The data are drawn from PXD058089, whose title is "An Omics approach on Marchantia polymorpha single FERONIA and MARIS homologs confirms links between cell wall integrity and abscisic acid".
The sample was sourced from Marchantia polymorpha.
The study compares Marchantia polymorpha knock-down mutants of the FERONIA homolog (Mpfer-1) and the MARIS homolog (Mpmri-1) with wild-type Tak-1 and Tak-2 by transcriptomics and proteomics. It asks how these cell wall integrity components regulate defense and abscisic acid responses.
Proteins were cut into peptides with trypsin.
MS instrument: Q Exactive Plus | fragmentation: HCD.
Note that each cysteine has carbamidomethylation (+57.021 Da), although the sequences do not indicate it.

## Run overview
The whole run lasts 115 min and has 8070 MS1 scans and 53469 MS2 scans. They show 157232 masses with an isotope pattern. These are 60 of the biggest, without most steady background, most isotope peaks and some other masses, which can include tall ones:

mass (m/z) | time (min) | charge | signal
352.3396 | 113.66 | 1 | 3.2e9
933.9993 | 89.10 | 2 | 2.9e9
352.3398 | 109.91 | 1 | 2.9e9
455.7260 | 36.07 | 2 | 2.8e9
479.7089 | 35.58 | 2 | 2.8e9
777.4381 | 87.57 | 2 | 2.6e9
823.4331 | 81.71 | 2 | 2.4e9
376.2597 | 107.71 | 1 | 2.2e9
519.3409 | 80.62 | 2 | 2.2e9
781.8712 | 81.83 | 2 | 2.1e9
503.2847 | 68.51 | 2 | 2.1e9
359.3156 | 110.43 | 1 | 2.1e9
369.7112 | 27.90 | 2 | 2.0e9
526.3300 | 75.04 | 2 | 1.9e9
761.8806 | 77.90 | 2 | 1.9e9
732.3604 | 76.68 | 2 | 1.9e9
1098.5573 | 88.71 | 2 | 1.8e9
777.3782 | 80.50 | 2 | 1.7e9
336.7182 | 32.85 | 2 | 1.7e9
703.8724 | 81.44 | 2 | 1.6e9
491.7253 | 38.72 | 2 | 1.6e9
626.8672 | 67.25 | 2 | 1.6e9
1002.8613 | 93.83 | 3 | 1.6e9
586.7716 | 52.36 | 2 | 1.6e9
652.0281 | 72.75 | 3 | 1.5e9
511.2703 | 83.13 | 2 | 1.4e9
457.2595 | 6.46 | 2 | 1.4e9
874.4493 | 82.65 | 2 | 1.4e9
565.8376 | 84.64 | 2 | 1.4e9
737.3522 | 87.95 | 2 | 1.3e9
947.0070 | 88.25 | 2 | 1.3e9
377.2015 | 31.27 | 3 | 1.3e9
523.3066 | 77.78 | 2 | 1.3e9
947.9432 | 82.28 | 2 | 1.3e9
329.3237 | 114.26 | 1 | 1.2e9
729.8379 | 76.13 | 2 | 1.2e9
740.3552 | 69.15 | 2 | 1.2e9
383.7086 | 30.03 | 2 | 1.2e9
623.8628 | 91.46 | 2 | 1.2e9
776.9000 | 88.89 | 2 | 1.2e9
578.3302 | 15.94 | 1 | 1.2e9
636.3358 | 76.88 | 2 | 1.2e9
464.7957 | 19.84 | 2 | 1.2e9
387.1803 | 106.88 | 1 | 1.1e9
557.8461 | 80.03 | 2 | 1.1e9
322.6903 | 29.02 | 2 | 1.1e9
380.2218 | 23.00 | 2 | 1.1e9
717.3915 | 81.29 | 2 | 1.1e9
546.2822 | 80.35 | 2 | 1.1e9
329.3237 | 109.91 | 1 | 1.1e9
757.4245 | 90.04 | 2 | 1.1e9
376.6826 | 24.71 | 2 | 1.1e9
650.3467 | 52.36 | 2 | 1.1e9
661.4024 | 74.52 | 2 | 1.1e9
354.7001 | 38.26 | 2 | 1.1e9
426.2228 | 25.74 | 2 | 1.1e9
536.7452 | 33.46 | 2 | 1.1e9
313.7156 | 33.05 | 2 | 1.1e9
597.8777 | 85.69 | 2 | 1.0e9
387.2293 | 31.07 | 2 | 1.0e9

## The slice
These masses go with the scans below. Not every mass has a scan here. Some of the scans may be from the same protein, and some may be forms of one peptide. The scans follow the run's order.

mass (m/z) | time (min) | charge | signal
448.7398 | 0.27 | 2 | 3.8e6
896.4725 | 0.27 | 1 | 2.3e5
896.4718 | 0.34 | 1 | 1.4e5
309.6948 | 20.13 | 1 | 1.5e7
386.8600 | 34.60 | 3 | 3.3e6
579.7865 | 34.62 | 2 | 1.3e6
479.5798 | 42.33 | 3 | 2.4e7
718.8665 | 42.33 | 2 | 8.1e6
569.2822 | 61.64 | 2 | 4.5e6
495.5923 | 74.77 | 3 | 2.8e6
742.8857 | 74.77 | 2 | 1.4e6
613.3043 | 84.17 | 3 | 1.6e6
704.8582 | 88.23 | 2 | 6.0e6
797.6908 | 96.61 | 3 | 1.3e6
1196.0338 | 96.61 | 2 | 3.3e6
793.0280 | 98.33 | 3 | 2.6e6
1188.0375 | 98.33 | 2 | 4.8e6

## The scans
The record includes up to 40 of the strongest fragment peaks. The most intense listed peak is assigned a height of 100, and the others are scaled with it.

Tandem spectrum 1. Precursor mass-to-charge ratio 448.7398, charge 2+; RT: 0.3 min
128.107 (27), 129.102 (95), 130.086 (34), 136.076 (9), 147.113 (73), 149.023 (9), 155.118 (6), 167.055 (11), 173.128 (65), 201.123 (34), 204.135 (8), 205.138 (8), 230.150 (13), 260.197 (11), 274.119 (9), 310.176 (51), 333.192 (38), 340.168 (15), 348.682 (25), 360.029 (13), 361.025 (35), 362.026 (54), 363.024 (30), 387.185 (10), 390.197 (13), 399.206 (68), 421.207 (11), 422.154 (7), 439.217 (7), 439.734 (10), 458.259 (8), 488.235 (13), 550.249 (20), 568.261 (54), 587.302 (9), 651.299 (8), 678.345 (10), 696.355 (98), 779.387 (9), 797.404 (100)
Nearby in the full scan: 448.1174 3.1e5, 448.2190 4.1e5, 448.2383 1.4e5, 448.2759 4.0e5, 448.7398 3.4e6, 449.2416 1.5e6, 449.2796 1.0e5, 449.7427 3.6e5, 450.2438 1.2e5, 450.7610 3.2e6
Best hit: VTKEEYK
Probability correct: 99%
Protein: ubiquitinyl hydrolase 1 (AXG93_2334s1170, A0A176W5H6)
Fragment ions:
147.11 y1
310.18 y2
439.22 y3
568.26 y4
696.36 y5
348.68 y5 2+
797.40 y6
399.21 y6 2+
201.12 b2
458.26 b4
587.30 b5
129.10 y1-H2O
130.09 y1-NH3
421.21 y3-H2O
550.25 y4-H2O
678.35 y5-H2O
340.17 y5-NH3 2+
779.39 y6-H2O
390.20 y6-H2O 2+
173.13 a2
439.73 parent-H2O 2+
230.15 int(TK)
387.19 int(KEE)
422.15 int(EEY)
488.24 int(TKEE)
136.08 immonium Y

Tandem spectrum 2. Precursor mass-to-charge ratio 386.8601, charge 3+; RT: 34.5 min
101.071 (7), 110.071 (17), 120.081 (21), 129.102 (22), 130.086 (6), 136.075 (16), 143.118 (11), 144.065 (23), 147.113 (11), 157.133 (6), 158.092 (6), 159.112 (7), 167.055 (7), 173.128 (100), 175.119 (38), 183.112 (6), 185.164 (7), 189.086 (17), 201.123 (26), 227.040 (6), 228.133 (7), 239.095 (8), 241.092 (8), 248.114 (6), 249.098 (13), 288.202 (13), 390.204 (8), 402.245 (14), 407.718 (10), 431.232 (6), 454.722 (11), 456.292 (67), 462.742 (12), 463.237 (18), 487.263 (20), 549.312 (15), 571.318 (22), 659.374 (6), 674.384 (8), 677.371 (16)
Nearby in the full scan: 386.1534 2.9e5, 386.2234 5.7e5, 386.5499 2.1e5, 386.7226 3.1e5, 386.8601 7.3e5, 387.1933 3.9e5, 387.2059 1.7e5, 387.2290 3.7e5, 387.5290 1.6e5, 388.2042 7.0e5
Best hit: DTQHQFNLR
Probability correct: 99%
Protein: ubiquitinyl hydrolase 1 (AXG93_2334s1170, A0A176W5H6)
Fragment ions:
175.12 y1
288.20 y2
402.25 y3
549.31 y4
677.37 y5
407.72 y6 2+
158.09 y1-NH3
463.24 y7-NH3 2+
189.09 a2
101.07 immonium Q
110.07 immonium H
120.08 immonium F

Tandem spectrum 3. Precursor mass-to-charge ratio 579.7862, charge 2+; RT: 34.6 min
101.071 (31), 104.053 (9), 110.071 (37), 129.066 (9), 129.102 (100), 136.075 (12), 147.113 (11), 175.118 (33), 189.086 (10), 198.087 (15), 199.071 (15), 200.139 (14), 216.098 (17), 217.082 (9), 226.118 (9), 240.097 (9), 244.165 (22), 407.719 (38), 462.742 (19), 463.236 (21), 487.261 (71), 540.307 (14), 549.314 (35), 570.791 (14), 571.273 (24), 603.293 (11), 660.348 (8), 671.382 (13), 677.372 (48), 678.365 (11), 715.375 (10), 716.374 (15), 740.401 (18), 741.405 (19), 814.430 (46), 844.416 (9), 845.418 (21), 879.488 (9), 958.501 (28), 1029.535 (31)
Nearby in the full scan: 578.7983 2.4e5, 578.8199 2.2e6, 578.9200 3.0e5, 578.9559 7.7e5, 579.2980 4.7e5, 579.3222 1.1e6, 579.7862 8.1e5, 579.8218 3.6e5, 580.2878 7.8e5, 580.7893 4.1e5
Same neutral mass as scan 2, in a different charge state and at about the same time. Shared peaks include scan 2's y1, y4, y5 and y6 2+.
Best hit: DTQHQFNLR
Probability correct: 99%
Protein: ubiquitinyl hydrolase 1 (AXG93_2334s1170, A0A176W5H6)
Fragment ions:
175.12 y1
549.31 y4
677.37 y5
814.43 y6
407.72 y6 2+
217.08 b2
660.35 y5-NH3
463.24 y7-NH3 2+
199.07 b2-H2O
189.09 a2
571.27 parent-NH3 2+
101.07 immonium Q
110.07 immonium H

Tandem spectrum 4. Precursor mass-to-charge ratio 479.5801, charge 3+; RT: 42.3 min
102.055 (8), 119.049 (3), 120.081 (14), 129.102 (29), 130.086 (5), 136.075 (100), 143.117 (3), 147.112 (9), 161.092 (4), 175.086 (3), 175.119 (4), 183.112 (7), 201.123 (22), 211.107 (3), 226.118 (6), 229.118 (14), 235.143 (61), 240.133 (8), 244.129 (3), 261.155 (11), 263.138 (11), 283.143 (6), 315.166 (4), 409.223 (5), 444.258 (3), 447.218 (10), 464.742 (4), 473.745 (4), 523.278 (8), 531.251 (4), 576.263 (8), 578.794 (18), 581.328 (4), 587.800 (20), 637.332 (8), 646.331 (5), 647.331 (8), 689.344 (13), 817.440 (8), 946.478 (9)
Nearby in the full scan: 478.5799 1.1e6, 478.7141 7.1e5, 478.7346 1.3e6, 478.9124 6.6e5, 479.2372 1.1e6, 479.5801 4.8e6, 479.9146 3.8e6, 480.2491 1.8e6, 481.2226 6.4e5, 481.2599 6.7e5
Best hit: YVEVEKLEGENK
Probability correct: 99%
Protein: ubiquitinyl hydrolase 1 (AXG93_2334s1170, A0A176W5H6)
Fragment ions:
147.11 y1
261.16 y2
447.22 y4
576.26 y5
689.34 y6
817.44 y7
409.22 y7 2+
946.48 y8
473.75 y8 2+
523.28 y9 2+
587.80 y10 2+
637.33 y11 2+
263.14 b2
129.10 y1-H2O
130.09 y1-NH3
244.13 y2-NH3
464.74 y8-H2O 2+
578.79 y10-H2O 2+
235.14 a2
201.12 int(VE-CO)
211.11 int(VE-H2O)
229.12 int(VE)
102.06 immonium E
136.08 immonium Y

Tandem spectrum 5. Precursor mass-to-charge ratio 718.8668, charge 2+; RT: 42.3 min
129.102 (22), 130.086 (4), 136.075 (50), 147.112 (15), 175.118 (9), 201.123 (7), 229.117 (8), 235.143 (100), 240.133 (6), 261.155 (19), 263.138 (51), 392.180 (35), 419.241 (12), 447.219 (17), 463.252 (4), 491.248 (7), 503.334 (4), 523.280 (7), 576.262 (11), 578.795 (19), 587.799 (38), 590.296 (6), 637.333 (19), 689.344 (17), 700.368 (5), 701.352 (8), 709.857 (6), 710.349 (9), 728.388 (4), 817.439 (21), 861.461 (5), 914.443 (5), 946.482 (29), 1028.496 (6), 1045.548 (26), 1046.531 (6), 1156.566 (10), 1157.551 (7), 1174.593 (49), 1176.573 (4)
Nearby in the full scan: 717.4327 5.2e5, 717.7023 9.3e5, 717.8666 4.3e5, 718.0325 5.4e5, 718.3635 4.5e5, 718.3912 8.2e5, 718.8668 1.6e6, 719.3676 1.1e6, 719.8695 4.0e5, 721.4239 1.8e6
The same neutral mass as scan 4, at another charge and at about the same time. The peaks in common include scan 4's y4, y5, y6, y7, y8, y9 2+, y10 2+ and y11 2+.
Best hit: YVEVEKLEGENK
Probability correct: 99%
Protein: ubiquitinyl hydrolase 1 (AXG93_2334s1170, A0A176W5H6)
Fragment ions:
147.11 y1
261.16 y2
447.22 y4
576.26 y5
689.34 y6
817.44 y7
946.48 y8
1045.55 y9
523.28 y9 2+
1174.59 y10
587.80 y10 2+
637.33 y11 2+
263.14 b2
392.18 b3
491.25 b4
861.46 b7
1176.57 b10
129.10 y1-H2O
130.09 y1-NH3
578.80 y10-H2O 2+
235.14 a2
463.25 a4
709.86 parent-H2O 2+
710.35 parent-NH3 2+
201.12 int(VE-CO)
229.12 int(VE)
136.08 immonium Y

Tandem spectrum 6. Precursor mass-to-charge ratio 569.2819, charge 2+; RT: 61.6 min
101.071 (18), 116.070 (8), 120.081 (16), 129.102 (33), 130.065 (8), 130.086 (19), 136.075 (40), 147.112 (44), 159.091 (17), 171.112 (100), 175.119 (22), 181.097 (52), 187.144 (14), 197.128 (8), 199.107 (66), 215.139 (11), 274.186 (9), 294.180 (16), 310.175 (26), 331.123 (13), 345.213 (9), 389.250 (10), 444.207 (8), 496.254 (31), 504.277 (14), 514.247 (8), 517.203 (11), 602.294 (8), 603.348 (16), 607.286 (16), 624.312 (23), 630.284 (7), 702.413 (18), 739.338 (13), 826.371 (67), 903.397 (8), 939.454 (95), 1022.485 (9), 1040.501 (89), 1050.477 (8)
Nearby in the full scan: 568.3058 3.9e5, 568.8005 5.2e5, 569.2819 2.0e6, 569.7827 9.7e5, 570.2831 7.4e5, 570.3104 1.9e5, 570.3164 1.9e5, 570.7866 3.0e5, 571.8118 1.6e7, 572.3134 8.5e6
Best hit: PTLSDQWYK
Probability correct: 99%
Protein: ubiquitinyl hydrolase 1 (AXG93_2334s1170, A0A176W5H6)
Fragment ions:
147.11 y1
310.18 y2
496.25 y3
624.31 y4
739.34 y5
826.37 y6
939.45 y7
1040.50 y8
199.11 b2
514.25 b5
129.10 y1-H2O
130.09 y1-NH3
607.29 y4-NH3
1022.49 y8-H2O
181.10 b2-H2O
294.18 b3-H2O
171.11 a2
187.14 int(TL-CO)
197.13 int(TL-H2O)
215.14 int(TL)
331.12 int(SDQ)
444.21 int(LSDQ)
517.20 int(SDQW)
101.07 immonium Q
136.08 immonium Y
159.09 immonium W

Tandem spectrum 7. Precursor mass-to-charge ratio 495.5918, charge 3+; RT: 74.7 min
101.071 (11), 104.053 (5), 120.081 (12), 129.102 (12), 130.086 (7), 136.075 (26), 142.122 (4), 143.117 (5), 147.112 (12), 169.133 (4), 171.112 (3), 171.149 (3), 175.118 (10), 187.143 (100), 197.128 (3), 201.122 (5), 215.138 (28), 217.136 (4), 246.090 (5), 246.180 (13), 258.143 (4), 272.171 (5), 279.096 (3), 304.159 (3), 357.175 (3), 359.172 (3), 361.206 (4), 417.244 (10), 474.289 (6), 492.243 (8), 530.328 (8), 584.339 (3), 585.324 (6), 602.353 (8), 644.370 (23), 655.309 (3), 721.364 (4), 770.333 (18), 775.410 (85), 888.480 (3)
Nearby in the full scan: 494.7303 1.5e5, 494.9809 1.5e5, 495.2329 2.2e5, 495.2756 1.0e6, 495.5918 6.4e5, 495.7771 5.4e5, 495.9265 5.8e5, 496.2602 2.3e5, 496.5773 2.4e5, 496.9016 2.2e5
Best hit: KESFYDLQLDVK
Probability correct: 99%
Protein: ubiquitinyl hydrolase 1 (AXG93_2334s1170, A0A176W5H6)
Fragment ions:
147.11 y1
246.18 y2
361.21 y3
474.29 y4
602.35 y5
258.14 b2
492.24 b4
655.31 b5
770.33 b6
129.10 y1-H2O
130.09 y1-NH3
584.34 y5-H2O
585.32 y5-NH3
357.18 int(DLQ)
101.07 immonium Q
120.08 immonium F
136.08 immonium Y

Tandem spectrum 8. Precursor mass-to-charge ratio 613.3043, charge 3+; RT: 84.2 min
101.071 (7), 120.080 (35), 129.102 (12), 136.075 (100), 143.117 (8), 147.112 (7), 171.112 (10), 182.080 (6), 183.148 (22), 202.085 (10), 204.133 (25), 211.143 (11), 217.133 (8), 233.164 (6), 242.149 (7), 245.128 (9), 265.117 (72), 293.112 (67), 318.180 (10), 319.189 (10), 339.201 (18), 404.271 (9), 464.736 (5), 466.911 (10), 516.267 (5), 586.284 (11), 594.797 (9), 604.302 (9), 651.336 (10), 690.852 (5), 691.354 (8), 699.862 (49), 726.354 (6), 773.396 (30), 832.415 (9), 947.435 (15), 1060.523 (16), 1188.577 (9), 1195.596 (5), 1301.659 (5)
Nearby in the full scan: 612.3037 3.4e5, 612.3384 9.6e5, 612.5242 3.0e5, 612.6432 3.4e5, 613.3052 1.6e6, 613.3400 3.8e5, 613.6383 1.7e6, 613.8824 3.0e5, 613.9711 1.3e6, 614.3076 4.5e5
Best hit: YEFPLQLDLDREN[Deamidated]GK
Probability correct: 90%
Protein: ubiquitinyl hydrolase 1 (AXG93_2334s1170, A0A176W5H6)
Fragment ions:
147.11 y1
204.13 y2
604.30 y5
832.42 y7
947.44 y8
1060.52 y9
1188.58 y10
594.80 y10 2+
1301.66 y11
651.34 y11 2+
699.86 y12 2+
466.91 y12 3+
773.40 y13 2+
293.11 b2
129.10 y1-H2O
690.85 y12-H2O 2+
691.35 y12-NH3 2+
265.12 a2
183.15 int(PL-CO)
211.14 int(PL)
217.13 int(FP-CO)
242.15 int(LQ)
245.13 int(FP)
339.20 int(PLQ)
101.07 immonium Q
120.08 immonium F
136.08 immonium Y

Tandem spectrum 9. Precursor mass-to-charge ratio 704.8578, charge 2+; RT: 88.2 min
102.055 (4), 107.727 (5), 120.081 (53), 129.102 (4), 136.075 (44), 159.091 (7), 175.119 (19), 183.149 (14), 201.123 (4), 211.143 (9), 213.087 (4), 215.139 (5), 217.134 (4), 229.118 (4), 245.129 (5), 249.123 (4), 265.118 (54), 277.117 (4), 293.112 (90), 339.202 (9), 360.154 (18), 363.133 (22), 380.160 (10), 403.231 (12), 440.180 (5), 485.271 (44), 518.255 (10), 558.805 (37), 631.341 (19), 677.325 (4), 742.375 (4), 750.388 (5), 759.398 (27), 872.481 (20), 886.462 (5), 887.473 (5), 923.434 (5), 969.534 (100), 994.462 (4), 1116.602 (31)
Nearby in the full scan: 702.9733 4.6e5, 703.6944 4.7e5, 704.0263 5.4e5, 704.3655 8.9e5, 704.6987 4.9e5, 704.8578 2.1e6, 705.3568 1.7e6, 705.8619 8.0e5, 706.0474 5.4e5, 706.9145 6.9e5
Against scan 8, this peptide measures about 429.19 Da lighter. The peaks in common include that scan's b2. Moved by the same mass: that scan's y7 to 403.23 (y3 here), y8 to 518.26 (y4 here), y9 to 631.34 (y5 here), y10 to 759.40 (y6 here), y11 to 872.48 (y7 here).
Best hit: YEFPLQLDLDR
Probability correct: 99%
Protein: ubiquitinyl hydrolase 1 (AXG93_2334s1170, A0A176W5H6)
Fragment ions:
175.12 y1
403.23 y3
518.26 y4
631.34 y5
759.40 y6
872.48 y7
969.53 y8
485.27 y8 2+
1116.60 y9
558.81 y9 2+
293.11 b2
440.18 b3
742.38 y6-NH3
265.12 a2
183.15 int(PL-CO)
201.12 int(LD-CO)
211.14 int(PL)
217.13 int(FP-CO)
229.12 int(LD)
245.13 int(FP)
249.12 int(EF-CO)
277.12 int(EF)
339.20 int(PLQ)
102.06 immonium E
120.08 immonium F
136.08 immonium Y

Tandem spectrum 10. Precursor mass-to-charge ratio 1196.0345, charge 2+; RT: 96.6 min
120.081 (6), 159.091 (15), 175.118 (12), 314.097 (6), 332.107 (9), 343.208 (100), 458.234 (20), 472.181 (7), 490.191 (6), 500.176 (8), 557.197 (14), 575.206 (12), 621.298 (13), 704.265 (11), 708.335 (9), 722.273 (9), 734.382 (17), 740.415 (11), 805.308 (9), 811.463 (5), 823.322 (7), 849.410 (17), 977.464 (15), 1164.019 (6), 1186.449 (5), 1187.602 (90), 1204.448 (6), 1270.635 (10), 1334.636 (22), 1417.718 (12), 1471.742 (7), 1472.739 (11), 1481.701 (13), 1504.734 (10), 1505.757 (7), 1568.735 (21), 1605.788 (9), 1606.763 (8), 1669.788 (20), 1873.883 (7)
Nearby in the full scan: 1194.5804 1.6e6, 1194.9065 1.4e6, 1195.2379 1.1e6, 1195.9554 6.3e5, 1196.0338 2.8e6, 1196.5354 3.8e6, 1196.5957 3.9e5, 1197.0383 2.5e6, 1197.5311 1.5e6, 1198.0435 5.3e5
Best hit: ESDWGFTSFM[Oxidation]PLQDLYDPAR
Probability correct: 99%
Protein: ubiquitinyl hydrolase 1 (AXG93_2334s1170, A0A176W5H6)
Fragment ions:
175.12 y1
343.21 y3
458.23 y4
621.30 y5
734.38 y6
849.41 y7
977.46 y8
1187.60 y10
1334.64 y11
1481.70 y12
1568.74 y13
1669.79 y14
1873.88 y16
332.11 b3
575.21 b5
722.27 b6
823.32 b7
1204.45 b10
1270.64 y11-CH4SO
1504.73 y13-CH4SO
1605.79 y14-CH4SO
314.10 b3-H2O
500.18 b4-H2O
557.20 b5-H2O
704.27 b6-H2O
805.31 b7-H2O
1186.45 b10-H2O
120.08 immonium F
159.09 immonium W

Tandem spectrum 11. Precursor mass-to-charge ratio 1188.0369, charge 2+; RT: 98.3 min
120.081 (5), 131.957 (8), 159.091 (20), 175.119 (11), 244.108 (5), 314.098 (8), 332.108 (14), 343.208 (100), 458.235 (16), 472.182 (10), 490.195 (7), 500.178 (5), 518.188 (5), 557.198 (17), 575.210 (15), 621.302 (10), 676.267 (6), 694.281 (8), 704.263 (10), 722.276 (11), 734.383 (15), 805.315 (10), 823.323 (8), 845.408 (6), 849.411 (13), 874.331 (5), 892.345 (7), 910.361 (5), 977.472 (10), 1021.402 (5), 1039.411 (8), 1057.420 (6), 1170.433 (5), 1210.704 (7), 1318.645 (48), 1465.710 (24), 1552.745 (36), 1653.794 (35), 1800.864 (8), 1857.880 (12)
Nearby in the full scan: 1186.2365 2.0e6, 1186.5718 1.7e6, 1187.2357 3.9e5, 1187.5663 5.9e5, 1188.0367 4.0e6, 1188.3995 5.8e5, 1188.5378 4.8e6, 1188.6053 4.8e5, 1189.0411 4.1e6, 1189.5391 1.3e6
Relative to scan 10, the neutral mass is about 16.00 Da lighter. The peaks in common include that scan's b7, y1, y3, y4, y5, y6, y7 and y8. Shifted by that mass: scan 10's y11 to 1318.65, y12 to 1465.71, y13 to 1552.75, y14 to 1653.79, y16 to 1857.88.
Best hit: ESDWGFTSFMPLQDLYDPAR
Probability correct: 99%
Protein: ubiquitinyl hydrolase 1 (AXG93_2334s1170, A0A176W5H6)
Fragment ions:
175.12 y1
343.21 y3
458.24 y4
621.30 y5
734.38 y6
849.41 y7
977.47 y8
1318.65 y11
1465.71 y12
1552.75 y13
1653.79 y14
1800.86 y15
1857.88 y16
332.11 b3
518.19 b4
575.21 b5
722.28 b6
823.32 b7
910.36 b8
1057.42 b9
314.10 b3-H2O
500.18 b4-H2O
557.20 b5-H2O
704.26 b6-H2O
805.32 b7-H2O
892.35 b8-H2O
1039.41 b9-H2O
490.20 a4
694.28 a6
244.11 int(WG)
120.08 immonium F
159.09 immonium W

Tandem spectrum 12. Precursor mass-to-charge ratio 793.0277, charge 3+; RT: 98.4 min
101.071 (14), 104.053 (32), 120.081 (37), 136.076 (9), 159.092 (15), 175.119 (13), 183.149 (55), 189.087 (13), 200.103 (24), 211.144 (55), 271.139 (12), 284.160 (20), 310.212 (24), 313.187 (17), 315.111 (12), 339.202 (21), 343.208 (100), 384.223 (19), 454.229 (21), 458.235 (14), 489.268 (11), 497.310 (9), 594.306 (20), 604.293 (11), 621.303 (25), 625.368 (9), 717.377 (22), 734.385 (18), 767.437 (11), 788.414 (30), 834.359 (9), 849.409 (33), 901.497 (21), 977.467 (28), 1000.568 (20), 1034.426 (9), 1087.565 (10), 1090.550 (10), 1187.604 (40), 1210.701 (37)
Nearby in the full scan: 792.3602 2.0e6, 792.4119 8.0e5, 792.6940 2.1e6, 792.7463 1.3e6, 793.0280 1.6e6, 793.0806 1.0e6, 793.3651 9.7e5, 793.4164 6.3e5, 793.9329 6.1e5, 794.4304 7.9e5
Best hit: ESDWGFTSFMPLQDLYDPAR with an M+2 precursor
Probability correct: 90%
Protein: ubiquitinyl hydrolase 1 (AXG93_2334s1170, A0A176W5H6)
Fragment ions:
175.12 y1
343.21 y3
458.24 y4
621.30 y5
734.39 y6
849.41 y7
977.47 y8
1090.55 y9
1187.60 y10
594.31 y10 2+
189.09 a2
183.15 int(PL-CO)
211.14 int(PL)
339.20 int(PLQ)
454.23 int(PLQD)
101.07 immonium Q
104.05 immonium M
120.08 immonium F
136.08 immonium Y
159.09 immonium W

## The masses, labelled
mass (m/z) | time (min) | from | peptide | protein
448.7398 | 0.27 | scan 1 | VTKEEYK | ubiquitinyl hydrolase 1 (A0A176W5H6)
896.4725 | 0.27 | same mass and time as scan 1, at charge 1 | VTKEEYK | ubiquitinyl hydrolase 1 (A0A176W5H6)
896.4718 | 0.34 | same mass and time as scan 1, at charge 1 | VTKEEYK | ubiquitinyl hydrolase 1 (A0A176W5H6)
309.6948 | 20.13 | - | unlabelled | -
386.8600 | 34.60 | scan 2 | DTQHQFNLR | ubiquitinyl hydrolase 1 (A0A176W5H6)
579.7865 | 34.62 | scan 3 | DTQHQFNLR | ubiquitinyl hydrolase 1 (A0A176W5H6)
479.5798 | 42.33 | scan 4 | YVEVEKLEGENK | ubiquitinyl hydrolase 1 (A0A176W5H6)
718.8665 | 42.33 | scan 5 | YVEVEKLEGENK | ubiquitinyl hydrolase 1 (A0A176W5H6)
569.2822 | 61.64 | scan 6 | PTLSDQWYK | ubiquitinyl hydrolase 1 (A0A176W5H6)
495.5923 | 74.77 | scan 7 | KESFYDLQLDVK | ubiquitinyl hydrolase 1 (A0A176W5H6)
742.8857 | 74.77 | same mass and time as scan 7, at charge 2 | KESFYDLQLDVK | ubiquitinyl hydrolase 1 (A0A176W5H6)
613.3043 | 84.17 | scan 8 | YEFPLQLDLDREN[Deamidated]GK | ubiquitinyl hydrolase 1 (A0A176W5H6)
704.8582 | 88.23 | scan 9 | YEFPLQLDLDR | ubiquitinyl hydrolase 1 (A0A176W5H6)
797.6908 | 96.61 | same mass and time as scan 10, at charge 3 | ESDWGFTSFM[Oxidation]PLQDLYDPAR | ubiquitinyl hydrolase 1 (A0A176W5H6)
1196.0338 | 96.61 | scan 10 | ESDWGFTSFM[Oxidation]PLQDLYDPAR | ubiquitinyl hydrolase 1 (A0A176W5H6)
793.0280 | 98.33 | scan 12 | ESDWGFTSFMPLQDLYDPAR with an M+2 precursor | ubiquitinyl hydrolase 1 (A0A176W5H6)
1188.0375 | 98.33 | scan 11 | ESDWGFTSFMPLQDLYDPAR | ubiquitinyl hydrolase 1 (A0A176W5H6)

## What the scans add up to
- Scans 1, 2, 3, 4, 5, 6, 7, 8, 9, 10, 11 and 12: 8 peptides of ubiquitinyl hydrolase 1 (AXG93_2334s1170, A0A176W5H6). These scans cover residues 149-177, 342-353, 365-376, 423-437, 469-477 and 483-489 of its 1131 residues.